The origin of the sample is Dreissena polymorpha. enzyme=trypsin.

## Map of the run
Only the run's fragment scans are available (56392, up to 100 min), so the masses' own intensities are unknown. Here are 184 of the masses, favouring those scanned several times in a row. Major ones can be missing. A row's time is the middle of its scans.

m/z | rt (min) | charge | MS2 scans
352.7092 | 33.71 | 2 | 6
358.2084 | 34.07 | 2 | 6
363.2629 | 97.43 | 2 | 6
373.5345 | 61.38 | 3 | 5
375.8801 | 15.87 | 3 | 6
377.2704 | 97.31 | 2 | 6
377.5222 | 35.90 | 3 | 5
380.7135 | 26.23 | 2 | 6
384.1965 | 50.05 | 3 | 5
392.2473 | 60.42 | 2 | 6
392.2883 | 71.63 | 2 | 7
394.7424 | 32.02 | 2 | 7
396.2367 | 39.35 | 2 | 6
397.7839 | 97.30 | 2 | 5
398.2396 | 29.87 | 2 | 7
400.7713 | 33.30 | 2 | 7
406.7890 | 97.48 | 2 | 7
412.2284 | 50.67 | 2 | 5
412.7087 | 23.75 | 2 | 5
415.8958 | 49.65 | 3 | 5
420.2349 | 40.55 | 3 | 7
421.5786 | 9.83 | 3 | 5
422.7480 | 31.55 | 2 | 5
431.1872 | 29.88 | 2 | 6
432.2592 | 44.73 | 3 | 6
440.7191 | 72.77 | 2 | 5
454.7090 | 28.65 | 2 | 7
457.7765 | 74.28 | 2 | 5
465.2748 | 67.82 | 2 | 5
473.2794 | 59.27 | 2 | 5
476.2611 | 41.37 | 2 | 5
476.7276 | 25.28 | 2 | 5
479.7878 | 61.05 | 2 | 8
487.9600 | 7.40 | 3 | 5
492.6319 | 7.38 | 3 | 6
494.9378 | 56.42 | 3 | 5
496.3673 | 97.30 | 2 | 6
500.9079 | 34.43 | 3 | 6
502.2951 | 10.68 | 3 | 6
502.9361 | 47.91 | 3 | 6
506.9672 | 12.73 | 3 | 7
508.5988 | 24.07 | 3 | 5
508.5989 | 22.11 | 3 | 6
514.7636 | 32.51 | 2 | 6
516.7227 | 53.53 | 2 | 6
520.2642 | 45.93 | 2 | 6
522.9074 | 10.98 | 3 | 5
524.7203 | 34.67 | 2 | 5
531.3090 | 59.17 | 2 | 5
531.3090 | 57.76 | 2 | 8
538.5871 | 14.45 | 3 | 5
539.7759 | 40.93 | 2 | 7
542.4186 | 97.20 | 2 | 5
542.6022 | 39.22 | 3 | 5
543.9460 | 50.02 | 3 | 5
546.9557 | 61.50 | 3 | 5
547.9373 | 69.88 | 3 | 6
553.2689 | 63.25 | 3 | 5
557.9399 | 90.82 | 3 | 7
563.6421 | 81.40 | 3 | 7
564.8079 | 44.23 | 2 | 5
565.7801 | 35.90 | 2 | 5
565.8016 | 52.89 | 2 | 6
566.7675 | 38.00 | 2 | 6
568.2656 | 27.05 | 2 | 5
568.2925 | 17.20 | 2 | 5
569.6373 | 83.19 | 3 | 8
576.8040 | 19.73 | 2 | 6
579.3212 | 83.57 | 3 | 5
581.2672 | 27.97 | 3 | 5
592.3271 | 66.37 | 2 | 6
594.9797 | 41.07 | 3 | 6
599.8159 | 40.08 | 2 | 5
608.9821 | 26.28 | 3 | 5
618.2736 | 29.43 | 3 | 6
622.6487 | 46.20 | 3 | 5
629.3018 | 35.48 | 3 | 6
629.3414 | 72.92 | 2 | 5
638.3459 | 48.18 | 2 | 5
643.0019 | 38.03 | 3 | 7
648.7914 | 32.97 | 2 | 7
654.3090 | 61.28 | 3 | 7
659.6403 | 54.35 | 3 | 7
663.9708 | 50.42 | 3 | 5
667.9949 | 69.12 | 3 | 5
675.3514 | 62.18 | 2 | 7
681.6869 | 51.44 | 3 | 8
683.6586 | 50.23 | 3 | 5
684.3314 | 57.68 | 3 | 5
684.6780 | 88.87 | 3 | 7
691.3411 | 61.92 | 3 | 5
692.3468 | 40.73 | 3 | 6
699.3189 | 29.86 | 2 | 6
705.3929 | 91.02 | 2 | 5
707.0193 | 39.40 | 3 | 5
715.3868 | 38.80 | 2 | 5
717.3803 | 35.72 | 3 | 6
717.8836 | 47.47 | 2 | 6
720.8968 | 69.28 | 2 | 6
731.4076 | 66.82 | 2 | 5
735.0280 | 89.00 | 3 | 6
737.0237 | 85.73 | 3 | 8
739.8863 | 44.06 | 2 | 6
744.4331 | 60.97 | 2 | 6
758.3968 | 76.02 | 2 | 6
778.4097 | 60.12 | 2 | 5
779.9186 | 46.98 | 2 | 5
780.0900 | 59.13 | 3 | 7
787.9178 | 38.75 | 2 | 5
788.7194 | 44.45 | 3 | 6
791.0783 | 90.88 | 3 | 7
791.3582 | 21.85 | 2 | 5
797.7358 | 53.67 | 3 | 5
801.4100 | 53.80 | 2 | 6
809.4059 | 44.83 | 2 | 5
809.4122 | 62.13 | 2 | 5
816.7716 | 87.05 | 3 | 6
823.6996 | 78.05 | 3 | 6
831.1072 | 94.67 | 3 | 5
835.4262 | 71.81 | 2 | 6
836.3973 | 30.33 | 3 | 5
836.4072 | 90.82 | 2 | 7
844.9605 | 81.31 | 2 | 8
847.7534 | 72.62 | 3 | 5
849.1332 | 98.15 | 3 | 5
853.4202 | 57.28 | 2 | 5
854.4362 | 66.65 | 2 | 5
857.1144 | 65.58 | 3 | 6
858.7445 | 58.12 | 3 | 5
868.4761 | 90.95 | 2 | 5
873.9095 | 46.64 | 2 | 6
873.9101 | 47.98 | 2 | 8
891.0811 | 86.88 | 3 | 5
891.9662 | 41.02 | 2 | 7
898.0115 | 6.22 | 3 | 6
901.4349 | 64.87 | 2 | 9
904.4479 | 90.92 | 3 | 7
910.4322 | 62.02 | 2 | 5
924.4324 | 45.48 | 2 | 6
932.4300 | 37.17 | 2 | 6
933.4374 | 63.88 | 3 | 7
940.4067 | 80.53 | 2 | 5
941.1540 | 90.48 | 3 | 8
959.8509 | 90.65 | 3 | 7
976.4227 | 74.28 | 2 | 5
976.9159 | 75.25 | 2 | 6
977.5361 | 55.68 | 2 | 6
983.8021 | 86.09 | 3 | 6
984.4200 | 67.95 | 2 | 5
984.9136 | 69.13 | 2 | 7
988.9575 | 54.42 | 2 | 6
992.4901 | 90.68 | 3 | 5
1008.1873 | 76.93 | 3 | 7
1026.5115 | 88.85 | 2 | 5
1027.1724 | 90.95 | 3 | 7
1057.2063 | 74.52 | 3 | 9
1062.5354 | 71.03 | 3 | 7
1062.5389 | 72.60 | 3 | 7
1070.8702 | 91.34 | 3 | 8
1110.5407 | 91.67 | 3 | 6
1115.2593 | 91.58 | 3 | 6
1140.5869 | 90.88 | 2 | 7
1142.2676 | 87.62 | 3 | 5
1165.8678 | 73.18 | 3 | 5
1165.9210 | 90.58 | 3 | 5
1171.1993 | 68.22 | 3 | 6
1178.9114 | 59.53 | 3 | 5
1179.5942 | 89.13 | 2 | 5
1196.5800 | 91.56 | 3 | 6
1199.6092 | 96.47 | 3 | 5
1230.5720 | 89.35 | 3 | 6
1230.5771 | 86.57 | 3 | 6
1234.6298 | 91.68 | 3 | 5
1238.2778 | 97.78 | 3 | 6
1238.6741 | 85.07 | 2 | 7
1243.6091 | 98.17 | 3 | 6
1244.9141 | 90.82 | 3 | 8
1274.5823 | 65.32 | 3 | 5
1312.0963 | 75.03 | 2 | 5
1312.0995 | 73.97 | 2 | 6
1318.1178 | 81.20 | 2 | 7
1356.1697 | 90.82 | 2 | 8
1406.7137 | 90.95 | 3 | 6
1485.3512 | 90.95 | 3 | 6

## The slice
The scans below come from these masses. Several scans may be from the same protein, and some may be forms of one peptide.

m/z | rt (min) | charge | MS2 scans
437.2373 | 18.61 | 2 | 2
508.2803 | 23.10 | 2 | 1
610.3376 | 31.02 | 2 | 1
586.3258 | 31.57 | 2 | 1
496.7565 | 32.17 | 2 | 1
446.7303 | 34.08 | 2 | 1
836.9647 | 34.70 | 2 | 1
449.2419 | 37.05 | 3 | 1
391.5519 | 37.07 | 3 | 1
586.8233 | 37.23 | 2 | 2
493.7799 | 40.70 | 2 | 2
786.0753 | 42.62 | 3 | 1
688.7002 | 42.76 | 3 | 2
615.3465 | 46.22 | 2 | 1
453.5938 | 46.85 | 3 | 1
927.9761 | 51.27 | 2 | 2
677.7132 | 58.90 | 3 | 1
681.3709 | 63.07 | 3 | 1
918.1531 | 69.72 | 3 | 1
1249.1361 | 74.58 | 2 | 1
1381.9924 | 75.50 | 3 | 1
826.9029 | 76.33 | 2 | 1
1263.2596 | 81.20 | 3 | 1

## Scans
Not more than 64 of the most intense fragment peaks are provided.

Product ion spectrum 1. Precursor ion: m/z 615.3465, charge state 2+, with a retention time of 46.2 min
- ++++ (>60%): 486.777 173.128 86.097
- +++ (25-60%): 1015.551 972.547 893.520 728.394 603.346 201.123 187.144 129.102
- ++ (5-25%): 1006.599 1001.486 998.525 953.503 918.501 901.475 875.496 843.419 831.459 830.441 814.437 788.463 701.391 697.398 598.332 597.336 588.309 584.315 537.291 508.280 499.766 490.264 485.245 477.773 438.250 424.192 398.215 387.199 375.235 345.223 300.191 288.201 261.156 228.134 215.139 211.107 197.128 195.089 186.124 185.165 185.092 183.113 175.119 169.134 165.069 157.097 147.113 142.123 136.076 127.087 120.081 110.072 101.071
Peptide: none found

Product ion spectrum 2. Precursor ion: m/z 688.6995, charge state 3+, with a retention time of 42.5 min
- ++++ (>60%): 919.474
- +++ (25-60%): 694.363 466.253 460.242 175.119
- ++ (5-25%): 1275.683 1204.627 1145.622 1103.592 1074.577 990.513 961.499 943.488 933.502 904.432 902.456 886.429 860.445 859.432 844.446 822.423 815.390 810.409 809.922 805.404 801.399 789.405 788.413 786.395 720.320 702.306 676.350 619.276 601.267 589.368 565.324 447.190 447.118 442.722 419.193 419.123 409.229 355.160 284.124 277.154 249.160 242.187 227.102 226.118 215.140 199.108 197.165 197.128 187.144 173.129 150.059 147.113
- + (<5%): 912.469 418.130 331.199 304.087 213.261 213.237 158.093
Peptide: KIPEGYTATLAPQEVGPHR
P(correct): 0.99
Source protein: Uncharacterized protein (DPMN_118122, A0A9D4JN80)
Assigned peaks:
- 158.093: y1-NH3
- 175.119: y1
- 187.144: internal-TL-CO
- 197.128: internal-TL-H2O
- 199.108: internal-PE-CO
- 215.140: internal-TL
- 226.118: internal-PQ
- 227.102: internal-PE
- 242.187: b2
- 284.124: internal-PEG
- 355.160: internal-PQE
- 409.229: y3
- 447.190: internal-PEGY
- 460.242: y8++
- 466.253: y4
- 565.324: y5
- 619.276: internal-PEGYTA
- 676.350: y6-H2O
- 694.363: y6
- 789.405: b7
- 805.404: y7-NH3
- 822.423: y7
- 860.445: b8
- 902.456: y8-NH3
- 919.474: y8
- 933.502: a9
- 943.488: b9-H2O
- 961.499: b9
- 990.513: y9
- 1074.577: b10
- 1103.592: y10
- 1145.622: b11
- 1275.683: y12

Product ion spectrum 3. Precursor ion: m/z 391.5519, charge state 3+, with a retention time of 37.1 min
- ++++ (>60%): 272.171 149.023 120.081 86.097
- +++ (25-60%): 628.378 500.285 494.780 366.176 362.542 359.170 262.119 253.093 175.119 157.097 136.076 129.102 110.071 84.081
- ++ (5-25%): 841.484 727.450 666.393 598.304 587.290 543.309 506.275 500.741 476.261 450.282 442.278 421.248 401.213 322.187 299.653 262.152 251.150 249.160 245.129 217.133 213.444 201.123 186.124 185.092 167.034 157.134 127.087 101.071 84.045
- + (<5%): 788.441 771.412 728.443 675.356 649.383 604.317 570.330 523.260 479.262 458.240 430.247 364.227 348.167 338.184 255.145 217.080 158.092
Peptide: SPFNVKVEPR
P(correct): 0.99
Source protein: Uncharacterized protein (DPMN_118122, A0A9D4JN80)
Assigned peaks:
- 84.045: E-H2O immonium
- 84.081: K-NH3 immonium
- 120.081: F immonium
- 157.097: a2
- 158.092: y1-NH3
- 175.119: y1
- 185.092: b2
- 255.145: y2-NH3
- 272.171: y2
- 359.170: internal-PFN
- 362.542: y9+++
- 364.227: y6++
- 401.213: y3
- 421.248: y7++
- 458.240: internal-PFNV
- 494.780: y8++
- 500.285: y4
- 543.309: y9++
- 628.378: y5
- 727.450: y6
- 841.484: y7

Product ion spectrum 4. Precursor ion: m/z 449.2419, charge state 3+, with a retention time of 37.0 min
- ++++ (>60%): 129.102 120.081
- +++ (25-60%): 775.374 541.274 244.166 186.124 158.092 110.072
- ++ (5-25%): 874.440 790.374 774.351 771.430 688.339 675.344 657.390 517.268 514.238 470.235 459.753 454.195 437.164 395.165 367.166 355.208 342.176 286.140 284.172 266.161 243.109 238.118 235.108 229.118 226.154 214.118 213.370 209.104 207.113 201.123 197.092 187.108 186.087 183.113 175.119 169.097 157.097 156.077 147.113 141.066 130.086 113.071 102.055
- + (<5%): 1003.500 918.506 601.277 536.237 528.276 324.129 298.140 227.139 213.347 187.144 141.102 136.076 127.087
Peptide: VNVDFNGKEVPK
P(correct): 0.99
Source protein: Uncharacterized protein (DPMN_118122, A0A9D4JN80)
Assigned peaks:
- 102.055: E immonium
- 120.081: F immonium
- 129.102: y1-H2O
- 130.086: y1-NH3
- 147.113: y1
- 186.124: a2
- 197.092: b2-NH3
- 214.118: b2
- 226.154: y2-H2O
- 227.139: y2-NH3
- 244.166: y2
- 459.753: y8++
- 517.268: y9++
- 657.390: y6
- 771.430: y7
- 874.440: b8
- 918.506: y8
Looks chimeric with: NAGVEVSFADAHK [z=3] - b2 186.087, b3 243.109, y2 284.172, b4 342.176, y3 355.208, y4 470.235, y5 541.274, y6 688.339, y7 775.374

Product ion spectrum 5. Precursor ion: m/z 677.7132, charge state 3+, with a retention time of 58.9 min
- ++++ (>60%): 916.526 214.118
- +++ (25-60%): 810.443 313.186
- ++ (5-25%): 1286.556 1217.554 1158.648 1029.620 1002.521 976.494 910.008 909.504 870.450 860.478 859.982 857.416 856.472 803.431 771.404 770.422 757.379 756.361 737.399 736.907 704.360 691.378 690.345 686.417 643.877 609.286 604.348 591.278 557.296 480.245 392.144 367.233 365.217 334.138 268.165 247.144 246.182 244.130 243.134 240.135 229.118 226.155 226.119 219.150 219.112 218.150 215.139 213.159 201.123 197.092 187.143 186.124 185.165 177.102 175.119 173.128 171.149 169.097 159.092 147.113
Peptide: VNVVFADKEIPKSPFNVK
P(correct): 0.99
Source protein: Uncharacterized protein (DPMN_118122, A0A9D4JN80)
Assigned peaks:
- 147.113: y1
- 186.124: a2
- 197.092: b2-NH3
- 214.118: b2
- 215.139: internal-EI-CO
- 219.112: internal-FA
- 219.150: internal-VF-CO
- 226.155: internal-PK
- 243.134: internal-EI
- 244.130: internal-DK
- 246.182: y2
- 247.144: internal-VF
- 313.186: b3
- 334.138: internal-FAD
- 604.348: y5
- 643.877: y11++
- 691.378: y6
- 736.907: y13++
- 810.443: y14++
- 856.472: b8-NH3
- 859.982: y15++
- 860.478: y15++ M+1
- 909.504: y16++
- 910.008: y16++ M+1
- 916.526: y8
- 1002.521: b9
- 1029.620: y9
- 1158.648: y10

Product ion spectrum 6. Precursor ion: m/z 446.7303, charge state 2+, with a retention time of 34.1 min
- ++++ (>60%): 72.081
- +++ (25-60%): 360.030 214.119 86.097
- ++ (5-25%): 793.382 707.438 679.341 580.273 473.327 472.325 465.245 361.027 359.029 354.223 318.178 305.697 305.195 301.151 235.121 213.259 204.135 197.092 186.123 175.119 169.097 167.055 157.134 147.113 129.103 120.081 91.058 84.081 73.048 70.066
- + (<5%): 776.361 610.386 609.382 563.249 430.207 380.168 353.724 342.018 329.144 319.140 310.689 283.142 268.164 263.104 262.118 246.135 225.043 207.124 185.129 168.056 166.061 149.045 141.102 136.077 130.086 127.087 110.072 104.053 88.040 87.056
Compared with scan 4, the neutral mass is about 453.26 Da lighter. Shared peaks include that scan's b2 and y1. Moved by the same mass: scan 4's y6 to 204.135 (y2 here), y7 to 318.178 (y3 here), y8 to 465.245 (y4 here).
Peptide: VNVDFNGK
P(correct): 0.99
Source protein: Uncharacterized protein (DPMN_118122, A0A9D4JN80)
Assigned peaks:
- 72.081: V immonium
- 84.081: K-NH3 immonium
- 87.056: N immonium
- 88.040: D immonium
- 120.081: F immonium
- 129.103: y1-H2O
- 130.086: y1-NH3
- 147.113: y1
- 186.123: a2
- 197.092: b2-NH3
- 204.135: y2
- 214.119: b2
- 262.118: internal-FN
- 263.104: internal-DF
- 301.151: y3-NH3
- 318.178: y3
- 319.140: internal-FNG
- 329.144: internal-NVD
- 465.245: y4
- 563.249: y5-NH3
- 580.273: y5
- 679.341: y6
- 776.361: y7-NH3
- 793.382: y7

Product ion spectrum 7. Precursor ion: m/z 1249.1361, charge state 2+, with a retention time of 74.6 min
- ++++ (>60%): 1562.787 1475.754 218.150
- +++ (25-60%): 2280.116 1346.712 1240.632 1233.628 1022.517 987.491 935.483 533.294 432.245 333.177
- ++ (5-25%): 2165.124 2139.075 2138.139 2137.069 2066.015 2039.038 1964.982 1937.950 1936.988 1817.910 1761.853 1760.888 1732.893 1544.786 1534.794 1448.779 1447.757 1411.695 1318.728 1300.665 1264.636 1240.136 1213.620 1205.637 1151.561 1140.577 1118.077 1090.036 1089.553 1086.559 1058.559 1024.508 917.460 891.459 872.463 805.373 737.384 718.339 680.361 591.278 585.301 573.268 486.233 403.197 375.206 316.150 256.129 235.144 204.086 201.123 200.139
Peptide: VYGPGLERDVFLESPTGFTVDAK
P(correct): 0.99
Source protein: Uncharacterized protein (DPMN_118122, A0A9D4JN80)
Assigned peaks:
- 200.139: y2-H2O
- 201.123: y2-NH3
- 218.150: y2
- 235.144: a2
- 256.129: internal-PTG
- 316.150: y3-NH3
- 333.177: y3
- 403.197: internal-PTGF
- 432.245: y4
- 533.294: y5
- 680.361: y6
- 737.384: y7
- 872.463: b8
- 891.459: y16++
- 935.483: y9
- 987.491: b9
- 1022.517: y10
- 1024.508: b19-H2O++
- 1058.559: a10
- 1086.559: b10
- 1089.553: y20++
- 1118.077: y21++
- 1151.561: y11
- 1205.637: a11
- 1233.628: b11
- 1240.136: p-H2O++
- 1240.632: p-NH3++
- 1264.636: y12
- 1346.712: b12
- 1447.757: a13
- 1475.754: b13
- 1534.794: a14
- 1544.786: b14-H2O
- 1562.787: b14
- 1732.893: a16
- 1760.888: b16
- 1817.910: b17
- 1936.988: a18
- 1964.982: b18
- 2066.015: b19
- 2280.116: b21

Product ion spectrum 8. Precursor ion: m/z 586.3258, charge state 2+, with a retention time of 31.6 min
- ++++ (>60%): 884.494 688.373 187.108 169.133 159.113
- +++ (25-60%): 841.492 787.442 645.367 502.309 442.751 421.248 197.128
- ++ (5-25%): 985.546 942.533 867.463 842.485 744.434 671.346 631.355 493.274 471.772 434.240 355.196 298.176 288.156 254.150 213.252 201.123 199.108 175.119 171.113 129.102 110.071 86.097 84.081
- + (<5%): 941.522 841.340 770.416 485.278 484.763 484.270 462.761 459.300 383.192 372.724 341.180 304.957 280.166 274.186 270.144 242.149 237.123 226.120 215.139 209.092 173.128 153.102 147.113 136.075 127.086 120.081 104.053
Peptide: SVTPVGEGK[Carbamyl]VR
P(correct): 0.90
Source protein: Uncharacterized protein (DPMN_118122, A0A9D4JN80)
Assigned peaks:
- 159.113: a2
- 169.133: internal-PV-CO
- 171.113: internal-TP-CO
- 173.128: internal-VT-CO
- 175.119: y1
- 187.108: b2
- 197.128: internal-PV
- 199.108: internal-TP
- 201.123: internal-VT
- 254.150: internal-PVG
- 270.144: b3-H2O
- 274.186: y2
- 280.166: internal-VTP-H2O
- 288.156: b3
- 298.176: internal-VTP
- 355.196: internal-TPVG
- 383.192: internal-PVGE
- 434.240: y8-NH3++
- 442.751: y8++
- 484.270: b5
- 484.763: y9-NH3++
- 485.278: y4-NH3
- 493.274: y9++
- 502.309: y4
- 631.355: y5
- 671.346: y6-NH3
- 688.373: y6
- 770.416: y7-NH3
- 787.442: y7
- 867.463: y8-NH3
- 884.494: y8
- 985.546: y9

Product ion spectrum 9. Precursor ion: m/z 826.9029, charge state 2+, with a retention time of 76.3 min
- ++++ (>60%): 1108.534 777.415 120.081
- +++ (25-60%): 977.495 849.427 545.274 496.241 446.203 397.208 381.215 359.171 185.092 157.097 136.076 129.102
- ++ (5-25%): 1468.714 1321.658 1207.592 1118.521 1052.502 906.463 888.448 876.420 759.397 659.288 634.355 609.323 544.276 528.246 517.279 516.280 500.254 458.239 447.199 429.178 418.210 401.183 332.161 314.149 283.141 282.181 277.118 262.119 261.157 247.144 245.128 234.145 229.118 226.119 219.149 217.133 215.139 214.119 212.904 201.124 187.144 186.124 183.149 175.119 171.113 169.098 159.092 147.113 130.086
Peptide: SPFNVMAEPAIDFSK
P(correct): 0.99
Source protein: Uncharacterized protein (DPMN_118122, A0A9D4JN80)
Assigned peaks:
- 120.081: F immonium
- 129.102: y1-H2O
- 130.086: y1-NH3
- 147.113: y1
- 157.097: a2
- 169.098: internal-PA
- 185.092: b2
- 186.124: internal-NV-CO
- 201.124: internal-ID-CO
- 214.119: internal-NV
- 217.133: internal-PF-CO
- 229.118: internal-ID
- 234.145: y2
- 245.128: internal-PF
- 262.119: internal-FN
- 282.181: internal-PAI
- 314.149: b3-H2O
- 332.161: b3
- 359.171: internal-PFN
- 381.215: y3
- 397.208: internal-PAID
- 418.210: a4
- 429.178: b4-NH3
- 446.203: b4
- 458.239: internal-PFNV
- 496.241: y4
- 517.279: a5
- 528.246: b5-NH3
- 544.276: internal-PAIDF
- 545.274: b5
- 609.323: y5
- 659.288: b6-NH3
- 759.397: y7-H2O
- 777.415: y7
- 888.448: y8-H2O
- 906.463: y8
- 977.495: y9
- 1108.534: y10
- 1207.592: y11
- 1321.658: y12
- 1468.714: y13

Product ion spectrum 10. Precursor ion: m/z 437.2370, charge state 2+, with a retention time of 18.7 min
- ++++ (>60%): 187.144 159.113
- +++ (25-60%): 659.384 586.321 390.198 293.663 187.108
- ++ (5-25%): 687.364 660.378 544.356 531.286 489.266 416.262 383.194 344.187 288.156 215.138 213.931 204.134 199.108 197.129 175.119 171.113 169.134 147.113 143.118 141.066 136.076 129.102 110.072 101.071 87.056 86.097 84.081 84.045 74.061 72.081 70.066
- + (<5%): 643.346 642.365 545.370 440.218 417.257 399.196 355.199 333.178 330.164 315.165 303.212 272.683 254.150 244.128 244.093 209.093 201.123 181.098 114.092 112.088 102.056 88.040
Against scan 8, the neutral mass is about 298.18 Da lighter. Shared peaks include that scan's b2 and b3. Shifted by that mass: that scan's y4 to 204.134 (y2 here), y5 to 333.178 (y3 here), y6 to 390.198 (y4 here), y7 to 489.266 (y5 here), y8 to 586.321 (y6 here).
Peptide: SVTPVGEGK
P(correct): 0.99
Source protein: Uncharacterized protein (DPMN_118122, A0A9D4JN80)
Assigned peaks:
- 70.066: P immonium
- 72.081: V immonium
- 74.061: T immonium
- 84.045: E-H2O immonium
- 84.081: K-NH3 immonium
- 102.056: E immonium
- 129.102: y1-H2O
- 147.113: y1
- 159.113: a2
- 169.134: internal-PV-CO
- 171.113: internal-TP-CO
- 181.098: internal-TP-H2O
- 187.108: b2
- 197.129: internal-PV
- 199.108: internal-TP
- 201.123: internal-VT
- 204.134: y2
- 244.093: internal-GEG
- 254.150: internal-PVG
- 288.156: b3
- 293.663: y6++
- 315.165: y3-H2O
- 333.178: y3
- 344.187: y7++
- 355.199: internal-TPVG
- 383.194: internal-PVGE
- 390.198: y4
- 489.266: y5
- 586.321: y6
- 687.364: y7

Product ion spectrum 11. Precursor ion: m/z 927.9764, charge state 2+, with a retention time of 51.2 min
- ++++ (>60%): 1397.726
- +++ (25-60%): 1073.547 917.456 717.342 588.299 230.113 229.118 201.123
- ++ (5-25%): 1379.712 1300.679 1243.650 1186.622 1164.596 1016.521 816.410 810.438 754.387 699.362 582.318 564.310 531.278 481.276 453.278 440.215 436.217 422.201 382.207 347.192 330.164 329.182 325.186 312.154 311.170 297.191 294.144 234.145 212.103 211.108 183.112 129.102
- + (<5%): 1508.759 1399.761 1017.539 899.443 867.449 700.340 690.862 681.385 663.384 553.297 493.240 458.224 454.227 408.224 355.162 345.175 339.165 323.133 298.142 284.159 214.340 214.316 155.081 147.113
Peptide: EVTQPGGIGVTVEGPAESK
P(correct): 0.99
Source protein: Uncharacterized protein (DPMN_118122, A0A9D4JN80)
Assigned peaks:
- 129.102: y1-H2O
- 147.113: y1
- 155.081: internal-PG
- 201.123: a2
- 211.108: b2-H2O
- 212.103: internal-PGG
- 229.118: b2
- 230.113: internal-TQ
- 234.145: y2
- 298.142: internal-PAE
- 311.170: internal-VTQ-H2O
- 312.154: b3-H2O
- 325.186: internal-PGGI
- 329.182: internal-VTQ
- 330.164: b3
- 345.175: y3-H2O
- 355.162: internal-EGPA
- 382.207: internal-PGGIG
- 440.215: b4-H2O
- 458.224: b4
- 481.276: internal-PGGIGV
- 531.278: y5
- 588.299: y6
- 690.862: y15-NH3++
- 699.362: y15++
- 717.342: y7
- 754.387: y16-H2O++
- 816.410: y8
- 899.443: y9-H2O
- 917.456: y9
- 1016.521: y10
- 1073.547: y11
- 1186.622: y12
- 1243.650: y13
- 1300.679: y14
- 1379.712: y15-H2O
- 1397.726: y15
- 1508.759: y16-NH3

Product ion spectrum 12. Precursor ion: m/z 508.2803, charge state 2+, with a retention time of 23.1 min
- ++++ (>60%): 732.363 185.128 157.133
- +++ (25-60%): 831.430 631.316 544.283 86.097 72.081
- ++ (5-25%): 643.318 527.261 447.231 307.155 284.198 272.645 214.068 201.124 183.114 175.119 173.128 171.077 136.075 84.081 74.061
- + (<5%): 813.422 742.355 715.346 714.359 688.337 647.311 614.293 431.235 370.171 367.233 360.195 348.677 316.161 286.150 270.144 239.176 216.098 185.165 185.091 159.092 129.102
Peptide: AIVTSPSGQR
P(correct): 0.99
Source protein: Uncharacterized protein (DPMN_118122, A0A9D4JN80)
Assigned peaks:
- 72.081: V immonium
- 74.061: T immonium
- 86.097: L/I immonium
- 157.133: a2
- 173.128: internal-VT-CO
- 175.119: y1
- 183.114: internal-VT-H2O
- 185.091: internal-SP
- 185.128: b2
- 201.124: internal-VT
- 272.645: y5++
- 284.198: b3
- 286.150: y2-NH3
- 307.155: y6-H2O++
- 316.161: y6++
- 360.195: y3
- 367.233: b4-H2O
- 370.171: internal-PSGQ
- 447.231: y4
- 527.261: y5-NH3
- 544.283: y5
- 614.293: y6-NH3
- 631.316: y6
- 714.359: y7-H2O
- 732.363: y7
- 813.422: y8-H2O
- 831.430: y8

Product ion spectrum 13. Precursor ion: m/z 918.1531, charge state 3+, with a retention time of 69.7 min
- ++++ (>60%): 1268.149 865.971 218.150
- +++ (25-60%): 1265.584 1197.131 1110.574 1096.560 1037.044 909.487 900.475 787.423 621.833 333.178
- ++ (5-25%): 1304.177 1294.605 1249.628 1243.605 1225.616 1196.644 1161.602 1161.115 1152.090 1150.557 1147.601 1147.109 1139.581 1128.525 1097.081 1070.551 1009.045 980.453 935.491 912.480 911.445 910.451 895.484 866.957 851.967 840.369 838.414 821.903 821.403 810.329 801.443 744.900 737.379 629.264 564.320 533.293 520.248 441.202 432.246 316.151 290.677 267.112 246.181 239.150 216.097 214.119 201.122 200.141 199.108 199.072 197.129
Against scan 7, the neutral mass is about 255.18 Da heavier. Shared peaks include scan 7's y2, y3, y4, y5, y7 and y9.
Peptide: VRVYGPGLERDVFLESPTGFTVDAK
P(correct): 0.99
Source protein: Uncharacterized protein (DPMN_118122, A0A9D4JN80)
Assigned peaks:
- 199.108: internal-PT
- 200.141: y2-H2O
- 201.122: y2-NH3
- 218.150: y2
- 239.150: b2-NH3
- 316.151: y3-NH3
- 333.178: y3
- 432.246: y4
- 533.293: y5
- 564.320: b10++
- 621.833: b11++
- 737.379: y7
- 744.900: b13++
- 801.443: b14++
- 821.403: y8-NH3
- 865.971: b15++
- 900.475: b16-H2O++
- 909.487: b16++
- 912.480: p-NH3+++
- 935.491: y9
- 1037.044: b19++
- 1110.574: b20++
- 1152.090: b21-H2O++
- 1161.115: b21++
- 1225.616: b11-NH3
- 1268.149: b23++

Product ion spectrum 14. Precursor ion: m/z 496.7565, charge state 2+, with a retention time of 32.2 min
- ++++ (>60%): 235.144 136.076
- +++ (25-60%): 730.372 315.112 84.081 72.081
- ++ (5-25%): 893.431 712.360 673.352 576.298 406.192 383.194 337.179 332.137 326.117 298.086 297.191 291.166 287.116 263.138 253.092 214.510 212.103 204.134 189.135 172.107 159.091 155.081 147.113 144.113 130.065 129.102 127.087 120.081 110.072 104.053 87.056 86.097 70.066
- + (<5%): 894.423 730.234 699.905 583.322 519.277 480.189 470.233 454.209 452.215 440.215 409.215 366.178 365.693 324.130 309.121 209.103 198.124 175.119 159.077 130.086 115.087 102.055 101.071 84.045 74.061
Peptide: VYGPGLDSGK
P(correct): 0.99
Source protein: Uncharacterized protein (DPMN_118122, A0A9D4JN80)
Assigned peaks:
- 70.066: P immonium
- 72.081: V immonium
- 84.081: K-NH3 immonium
- 86.097: L/I immonium
- 127.087: internal-GP-CO
- 129.102: y1-H2O
- 130.086: y1-NH3
- 136.076: Y immonium
- 147.113: y1
- 155.081: internal-GP
- 204.134: y2
- 212.103: internal-GPG
- 235.144: a2
- 263.138: b2
- 291.166: y3
- 337.179: y7++
- 365.693: y8++
- 383.194: internal-PGLD
- 406.192: y4
- 519.277: y5
- 576.298: y6
- 673.352: y7
- 712.360: y8-H2O
- 730.372: y8
- 893.431: y9

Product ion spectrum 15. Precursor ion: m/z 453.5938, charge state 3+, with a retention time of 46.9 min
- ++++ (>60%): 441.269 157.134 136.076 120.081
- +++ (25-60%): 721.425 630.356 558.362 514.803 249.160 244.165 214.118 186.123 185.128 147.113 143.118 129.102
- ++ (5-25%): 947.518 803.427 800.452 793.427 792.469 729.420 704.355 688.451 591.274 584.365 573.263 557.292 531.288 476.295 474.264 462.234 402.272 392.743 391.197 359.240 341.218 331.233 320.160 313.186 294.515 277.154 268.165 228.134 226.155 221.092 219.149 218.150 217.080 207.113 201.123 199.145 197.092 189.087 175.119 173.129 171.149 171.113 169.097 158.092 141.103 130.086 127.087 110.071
Against scan 5, the neutral mass is about 672.36 Da lighter. Recurring here: that scan's b2, b3 and y1. Moved by the same mass, divided by the ion's charge: that scan's y8 to 244.165 (y2 here), y14++ to 474.264 (y8++ here).
Peptide: VNVVFADKEIPK
P(correct): 0.99
Source protein: Uncharacterized protein (DPMN_118122, A0A9D4JN80)
Assigned peaks:
- 120.081: F immonium
- 129.102: y1-H2O
- 130.086: y1-NH3
- 147.113: y1
- 186.123: a2
- 197.092: b2-NH3
- 214.118: b2
- 226.155: y2-H2O
- 244.165: y2
- 313.186: b3
- 462.234: internal-FADK
- 474.264: y8++
- 630.356: b6
- 729.420: y6
- 800.452: y7
- 947.518: y8
Looks chimeric with: LAYGVALAK [z=2] - b2 185.128, y2 218.150, y3 331.233, y4 402.272, y6 558.362, y7 721.425

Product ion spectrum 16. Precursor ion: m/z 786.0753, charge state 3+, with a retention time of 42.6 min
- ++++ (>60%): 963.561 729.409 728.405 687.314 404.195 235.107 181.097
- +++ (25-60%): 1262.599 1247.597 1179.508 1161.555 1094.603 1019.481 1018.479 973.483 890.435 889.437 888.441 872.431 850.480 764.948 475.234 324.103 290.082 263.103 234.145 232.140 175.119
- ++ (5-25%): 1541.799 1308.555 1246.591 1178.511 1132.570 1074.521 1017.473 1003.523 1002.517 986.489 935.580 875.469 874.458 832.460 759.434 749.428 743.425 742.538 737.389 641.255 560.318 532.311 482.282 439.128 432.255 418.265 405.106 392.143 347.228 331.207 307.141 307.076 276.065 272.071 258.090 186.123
Peptide: VGEPRPITIMTSTTGKPDAPC[Carbamidomethyl]K
P(correct): 0.99
Source protein: Uncharacterized protein (DPMN_118122, A0A9D4JN80)
Assigned peaks:
- 307.141: y2
- 404.195: y3
- 475.234: y4
- 482.282: b9++
- 687.314: y6
- 749.428: b7
- 832.460: b8-H2O
- 850.480: b8
- 872.431: y8
- 875.469: b17-NH3++
- 963.561: b9
- 973.483: y9
- 1074.521: y10
- 1094.603: b10
- 1161.555: y11
- 1262.599: y12
- 1541.799: b15
Looks chimeric with: DFEC[Carbamidomethyl]EC[Carbamidomethyl]PAQTVGR [z=2] - y1 175.119, y2 232.140, b2 263.103, y3 331.207, b3 392.143, y4 432.255, y5 560.318, y7 728.405, y8 888.441, y9 1017.473

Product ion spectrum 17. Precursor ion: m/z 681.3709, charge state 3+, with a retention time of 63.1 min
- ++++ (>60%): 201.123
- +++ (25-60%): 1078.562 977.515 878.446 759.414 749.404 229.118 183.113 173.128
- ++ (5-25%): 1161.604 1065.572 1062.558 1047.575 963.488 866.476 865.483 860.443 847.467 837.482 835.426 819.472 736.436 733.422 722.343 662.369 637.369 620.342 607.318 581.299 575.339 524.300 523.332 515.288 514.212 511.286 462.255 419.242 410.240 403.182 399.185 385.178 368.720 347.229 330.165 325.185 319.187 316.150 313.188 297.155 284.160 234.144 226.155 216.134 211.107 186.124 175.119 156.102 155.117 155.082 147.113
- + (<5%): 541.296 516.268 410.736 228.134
Peptide: EVPKSPINVTVESSIDLSK
P(correct): 0.99
Source protein: Uncharacterized protein (DPMN_118122, A0A9D4JN80)
Assigned peaks:
- 147.113: y1
- 201.123: a2
- 211.107: b2-H2O
- 216.134: y2-H2O
- 226.155: internal-PK
- 228.134: internal-IN
- 229.118: b2
- 234.144: y2
- 313.188: internal-PKS
- 316.150: internal-VES
- 325.185: internal-PIN
- 330.165: internal-TVE
- 347.229: y3
- 403.182: internal-VESS
- 410.240: internal-PKSP
- 462.255: y4
- 524.300: b10-H2O++
- 541.296: b5
- 575.339: y5
- 620.342: b6-H2O
- 637.369: internal-PKSPIN
- 662.369: y6
- 733.422: b7-H2O
- 749.404: y7
- 837.482: a8
- 847.467: b8-H2O
- 865.483: b8
- 878.446: y8
- 977.515: y9
- 1047.575: b10-H2O
- 1078.562: y10
Looks chimeric with: STIVQIDSTPFR [z=2] - y1 175.119, y3 419.242, y5 607.318, y6 722.343, y7 835.426, y8 963.488, y9 1062.558

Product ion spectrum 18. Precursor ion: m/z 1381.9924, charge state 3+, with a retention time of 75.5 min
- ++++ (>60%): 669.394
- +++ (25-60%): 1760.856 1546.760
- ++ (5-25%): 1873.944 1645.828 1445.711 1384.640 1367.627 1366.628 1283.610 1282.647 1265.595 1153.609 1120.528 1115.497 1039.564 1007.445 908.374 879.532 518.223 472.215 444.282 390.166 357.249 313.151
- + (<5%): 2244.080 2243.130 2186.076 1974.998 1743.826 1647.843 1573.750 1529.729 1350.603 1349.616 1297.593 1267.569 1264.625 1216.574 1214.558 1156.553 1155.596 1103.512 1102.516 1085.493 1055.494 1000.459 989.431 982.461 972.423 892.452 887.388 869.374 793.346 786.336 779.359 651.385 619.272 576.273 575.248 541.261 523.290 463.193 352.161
Peptide: NNKDGTYDVLYTPYEQGPNTIDVTYENC[Carbamidomethyl]PIPQSPIK
P(correct): 0.99
Source protein: Uncharacterized protein (DPMN_118122, A0A9D4JN80)
Assigned peaks:
- 313.151: internal-PNT
- 357.249: y3
- 390.166: internal-PYE
- 444.282: y4
- 472.215: b4
- 518.223: internal-PYEQ
- 523.290: internal-PIPQS
- 541.261: internal-PNTID
- 575.248: internal-PYEQG
- 651.385: y6-H2O
- 669.394: y6
- 793.346: b7
- 879.532: y8
- 908.374: b8
- 989.431: b9-H2O
- 1007.445: b9
- 1039.564: y9
- 1085.493: b19++
- 1102.516: b10-H2O
- 1103.512: b10-NH3
- 1120.528: b10
- 1153.609: y10
- 1264.625: y11-H2O
- 1282.647: y11
- 1366.628: b12-H2O
- 1367.627: b12-H2O M+1
- 1384.640: b12
- 1445.711: y12
- 1529.729: y13-NH3
- 1546.760: y13
- 1645.828: y14
- 1743.826: y15-NH3
- 1760.856: y15
- 1873.944: y16
- 1974.998: y17
- 2186.076: y19

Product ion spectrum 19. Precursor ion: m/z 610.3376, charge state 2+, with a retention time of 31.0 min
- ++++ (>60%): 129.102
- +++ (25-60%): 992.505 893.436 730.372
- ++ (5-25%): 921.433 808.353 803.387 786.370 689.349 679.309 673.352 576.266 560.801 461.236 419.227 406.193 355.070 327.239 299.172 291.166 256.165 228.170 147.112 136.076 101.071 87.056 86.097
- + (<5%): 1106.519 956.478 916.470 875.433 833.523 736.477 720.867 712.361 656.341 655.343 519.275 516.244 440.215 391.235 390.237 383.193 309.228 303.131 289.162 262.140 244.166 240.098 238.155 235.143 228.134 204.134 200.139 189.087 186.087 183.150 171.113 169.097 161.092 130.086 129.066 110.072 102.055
Against scan 14, this peptide measures about 227.16 Da heavier. The peaks in common include scan 14's y1, y2, y3, y4, y5, y7, y8 and y9.
Peptide: VKVYGPGLDSGK
P(correct): 0.99
Source protein: Uncharacterized protein (DPMN_118122, A0A9D4JN80)
Assigned peaks:
- 86.097: L/I immonium
- 129.102: y1-H2O
- 130.086: y1-NH3
- 136.076: Y immonium
- 147.112: y1
- 171.113: internal-GL
- 204.134: y2
- 228.170: b2
- 291.166: y3
- 309.228: b3-H2O
- 327.239: b3
- 383.193: internal-PGLD
- 391.235: internal-KVY
- 406.193: y4
- 519.275: y5
- 560.801: y11++
- 655.343: y7-H2O
- 673.352: y7
- 712.361: y8-H2O
- 730.372: y8
- 875.433: y9-H2O
- 893.436: y9
- 992.505: y10

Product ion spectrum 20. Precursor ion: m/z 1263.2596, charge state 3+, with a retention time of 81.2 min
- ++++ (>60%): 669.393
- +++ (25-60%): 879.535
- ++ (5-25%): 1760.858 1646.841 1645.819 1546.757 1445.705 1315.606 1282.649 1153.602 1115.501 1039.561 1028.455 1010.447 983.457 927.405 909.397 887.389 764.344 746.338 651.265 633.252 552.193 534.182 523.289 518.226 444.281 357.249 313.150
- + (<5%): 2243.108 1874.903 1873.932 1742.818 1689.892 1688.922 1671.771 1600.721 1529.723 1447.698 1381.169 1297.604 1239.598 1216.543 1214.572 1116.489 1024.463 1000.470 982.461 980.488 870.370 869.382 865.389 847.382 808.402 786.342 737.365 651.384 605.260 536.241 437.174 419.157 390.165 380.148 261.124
Against scan 18, the neutral mass is about 356.20 Da lighter. The peaks in common include that scan's y9, y10, y11, y12, y13, y14, y15 and y16. Shifted by that mass: scan 18's b10 to 764.344 (b7 here), b12 to 1028.455 (b9 here).
Peptide: DGTYDVLYTPYEQGPNTIDVTYENC[Carbamidomethyl]PIPQSPIK
P(correct): 0.99
Source protein: Uncharacterized protein (DPMN_118122, A0A9D4JN80)
Assigned peaks:
- 261.124: internal-PY
- 313.150: internal-PNT
- 357.249: y3
- 380.148: internal-TYD
- 390.165: internal-PYE
- 419.157: b4-H2O
- 444.281: y4
- 518.226: internal-PYEQ
- 523.289: internal-PIPQS
- 534.182: b5-H2O
- 552.193: b5
- 633.252: b6-H2O
- 651.265: b6
- 651.384: y6-H2O
- 669.393: y6
- 746.338: b7-H2O
- 764.344: b7
- 879.535: y8
- 909.397: b8-H2O
- 927.405: b8
- 1010.447: b9-H2O
- 1028.455: b9
- 1039.561: y9
- 1153.602: y10
- 1282.649: y11
- 1445.705: y12
- 1529.723: y13-NH3
- 1546.757: y13
- 1645.819: y14
- 1742.818: y15-H2O
- 1760.858: y15
- 1873.932: y16
- 2243.108: y20

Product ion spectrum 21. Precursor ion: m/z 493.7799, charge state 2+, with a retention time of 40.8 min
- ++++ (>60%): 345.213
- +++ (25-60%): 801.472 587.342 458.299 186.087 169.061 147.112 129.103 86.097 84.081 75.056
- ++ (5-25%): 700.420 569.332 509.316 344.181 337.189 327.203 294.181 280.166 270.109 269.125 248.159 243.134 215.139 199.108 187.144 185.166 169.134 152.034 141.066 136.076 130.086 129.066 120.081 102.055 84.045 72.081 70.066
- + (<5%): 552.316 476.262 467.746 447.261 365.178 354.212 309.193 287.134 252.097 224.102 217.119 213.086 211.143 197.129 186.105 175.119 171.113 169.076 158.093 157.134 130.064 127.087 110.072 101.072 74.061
Peptide: GQTIELPTK
P(correct): 0.99
Source protein: Uncharacterized protein (DPMN_118122, A0A9D4JN80)
Assigned peaks:
- 70.066: P immonium
- 74.061: T immonium
- 84.045: E-H2O immonium
- 84.081: K-NH3 immonium
- 86.097: L/I immonium
- 101.072: Q immonium
- 102.055: E immonium
- 129.103: y1-H2O
- 130.086: y1-NH3
- 147.112: y1
- 158.093: a2
- 169.061: b2-NH3
- 171.113: internal-PT-CO
- 186.087: b2
- 187.144: internal-TI-CO
- 197.129: internal-TI-H2O
- 199.108: internal-PT
- 211.143: internal-LP
- 215.139: internal-TI
- 243.134: internal-IE
- 248.159: y2
- 269.125: b3-H2O
- 270.109: b3-NH3
- 287.134: b3
- 327.203: y3-H2O
- 344.181: internal-TIE
- 345.213: y3
- 458.299: y4
- 569.332: y5-H2O
- 587.342: y5
- 700.420: y6
- 801.472: y7

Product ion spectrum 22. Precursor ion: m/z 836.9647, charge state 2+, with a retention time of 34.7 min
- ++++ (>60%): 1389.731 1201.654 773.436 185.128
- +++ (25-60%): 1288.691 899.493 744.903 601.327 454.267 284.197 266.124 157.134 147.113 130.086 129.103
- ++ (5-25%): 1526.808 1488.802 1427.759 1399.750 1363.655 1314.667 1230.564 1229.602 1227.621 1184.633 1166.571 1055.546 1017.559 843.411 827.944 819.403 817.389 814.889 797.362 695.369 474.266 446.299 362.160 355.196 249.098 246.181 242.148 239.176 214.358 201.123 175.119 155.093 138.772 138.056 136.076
Against scan 12, this peptide measures about 657.37 Da heavier. The peaks in common include that scan's b2 and b3. Shifted by that mass, divided by the ion's charge: scan 12's y3 to 1017.559 (y9 here), y5 to 1201.654 (y11 here), y5++ to 601.327 (y11++ here), y6 to 1288.691 (y12 here), y7 to 1389.731 (y13 here).
Peptide: AIVTSPSGQRTESLVK
P(correct): 0.99
Source protein: Uncharacterized protein (DPMN_118122, A0A9D4JN80)
Assigned peaks:
- 129.103: y1-H2O
- 130.086: y1-NH3
- 147.113: y1
- 157.134: a2
- 185.128: b2
- 201.123: internal-VT
- 246.181: y2
- 284.197: b3
- 446.299: y4
- 454.267: b5-H2O
- 601.327: y11++
- 695.369: y13++
- 744.903: y14++
- 1017.559: y9
- 1184.633: y11-NH3
- 1201.654: y11
- 1227.621: b12
- 1288.691: y12
- 1314.667: b13
- 1389.731: y13
- 1399.750: a14
- 1427.759: b14
- 1488.802: y14
- 1526.808: b15

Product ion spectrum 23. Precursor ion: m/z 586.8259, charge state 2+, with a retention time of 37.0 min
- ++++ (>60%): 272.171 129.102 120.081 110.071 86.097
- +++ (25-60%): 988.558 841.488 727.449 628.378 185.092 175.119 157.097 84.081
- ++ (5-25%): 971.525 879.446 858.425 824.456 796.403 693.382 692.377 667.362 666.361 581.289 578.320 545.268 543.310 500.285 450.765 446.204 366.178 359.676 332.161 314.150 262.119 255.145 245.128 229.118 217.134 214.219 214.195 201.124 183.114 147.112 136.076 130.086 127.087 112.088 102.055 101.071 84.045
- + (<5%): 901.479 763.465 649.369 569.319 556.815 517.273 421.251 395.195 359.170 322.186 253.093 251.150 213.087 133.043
Same neutral mass as scan 3, at another charge and at about the same time. The peaks in common include scan 3's y1, y2, y4, y5, y6, y7, y7++ and y9++.
Peptide: SPFNVKVEPR
P(correct): 0.99
Source protein: Uncharacterized protein (DPMN_118122, A0A9D4JN80)
Assigned peaks:
- 84.045: E-H2O immonium
- 84.081: K-NH3 immonium
- 102.055: E immonium
- 112.088: R-NH3 immonium
- 120.081: F immonium
- 157.097: a2
- 175.119: y1
- 185.092: b2
- 201.124: internal-VE-CO
- 217.134: internal-PF-CO
- 229.118: internal-VE
- 245.128: internal-PF
- 255.145: y2-NH3
- 262.119: internal-FN
- 272.171: y2
- 314.150: b3-H2O
- 332.161: b3
- 359.170: internal-PFN
- 421.251: y7++
- 446.204: b4
- 500.285: y4
- 543.310: y9++
- 545.268: b5
- 628.378: y5
- 727.449: y6
- 824.456: y7-NH3
- 841.488: y7
- 901.479: b8
- 971.525: y8-NH3
- 988.558: y8

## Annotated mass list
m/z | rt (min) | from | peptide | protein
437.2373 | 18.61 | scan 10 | SVTPVGEGK | Uncharacterized protein (A0A9D4JN80)
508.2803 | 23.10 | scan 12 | AIVTSPSGQR | Uncharacterized protein (A0A9D4JN80)
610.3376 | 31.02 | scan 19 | VKVYGPGLDSGK | Uncharacterized protein (A0A9D4JN80)
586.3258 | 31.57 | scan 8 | SVTPVGEGK[Carbamyl]VR | Uncharacterized protein (A0A9D4JN80)
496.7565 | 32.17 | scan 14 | VYGPGLDSGK | Uncharacterized protein (A0A9D4JN80)
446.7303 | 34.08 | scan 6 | VNVDFNGK | Uncharacterized protein (A0A9D4JN80)
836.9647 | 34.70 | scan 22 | AIVTSPSGQRTESLVK | Uncharacterized protein (A0A9D4JN80)
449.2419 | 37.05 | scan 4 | VNVDFNGKEVPK | Uncharacterized protein (A0A9D4JN80)
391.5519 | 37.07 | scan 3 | SPFNVKVEPR | Uncharacterized protein (A0A9D4JN80)
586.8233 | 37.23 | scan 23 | SPFNVKVEPR | Uncharacterized protein (A0A9D4JN80)
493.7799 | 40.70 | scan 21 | GQTIELPTK | Uncharacterized protein (A0A9D4JN80)
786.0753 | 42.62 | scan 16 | VGEPRPITIMTSTTGKPDAPC[Carbamidomethyl]K | Uncharacterized protein (A0A9D4JN80)
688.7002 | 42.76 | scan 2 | KIPEGYTATLAPQEVGPHR | Uncharacterized protein (A0A9D4JN80)
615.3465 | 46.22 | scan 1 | no label | -
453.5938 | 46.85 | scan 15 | VNVVFADKEIPK | Uncharacterized protein (A0A9D4JN80)
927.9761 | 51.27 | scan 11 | EVTQPGGIGVTVEGPAESK | Uncharacterized protein (A0A9D4JN80)
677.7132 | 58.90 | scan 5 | VNVVFADKEIPKSPFNVK | Uncharacterized protein (A0A9D4JN80)
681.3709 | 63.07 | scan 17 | EVPKSPINVTVESSIDLSK | Uncharacterized protein (A0A9D4JN80)
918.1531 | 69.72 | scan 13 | VRVYGPGLERDVFLESPTGFTVDAK | Uncharacterized protein (A0A9D4JN80)
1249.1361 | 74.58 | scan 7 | VYGPGLERDVFLESPTGFTVDAK | Uncharacterized protein (A0A9D4JN80)
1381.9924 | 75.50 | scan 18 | NNKDGTYDVLYTPYEQGPNTIDVTYENC[Carbamidomethyl]PIPQSPIK | Uncharacterized protein (A0A9D4JN80)
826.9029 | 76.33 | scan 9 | SPFNVMAEPAIDFSK | Uncharacterized protein (A0A9D4JN80)
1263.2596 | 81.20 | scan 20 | DGTYDVLYTPYEQGPNTIDVTYENC[Carbamidomethyl]PIPQSPIK | Uncharacterized protein (A0A9D4JN80)

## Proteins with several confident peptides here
- Scans 2, 3, 4, 5, 6, 7, 8, 9, 10, 11, 12, 13, 14, 15, 16, 17, 18, 19, 20, 21, 22 and 23: 21 peptides of Uncharacterized protein (DPMN_118122, A0A9D4JN80). These scans cover residues 624-642, 2174-2195, 2212-2233, 2241-2295, 2392-2403, 2416-2434 and 2488-2575 of its 3838 residues.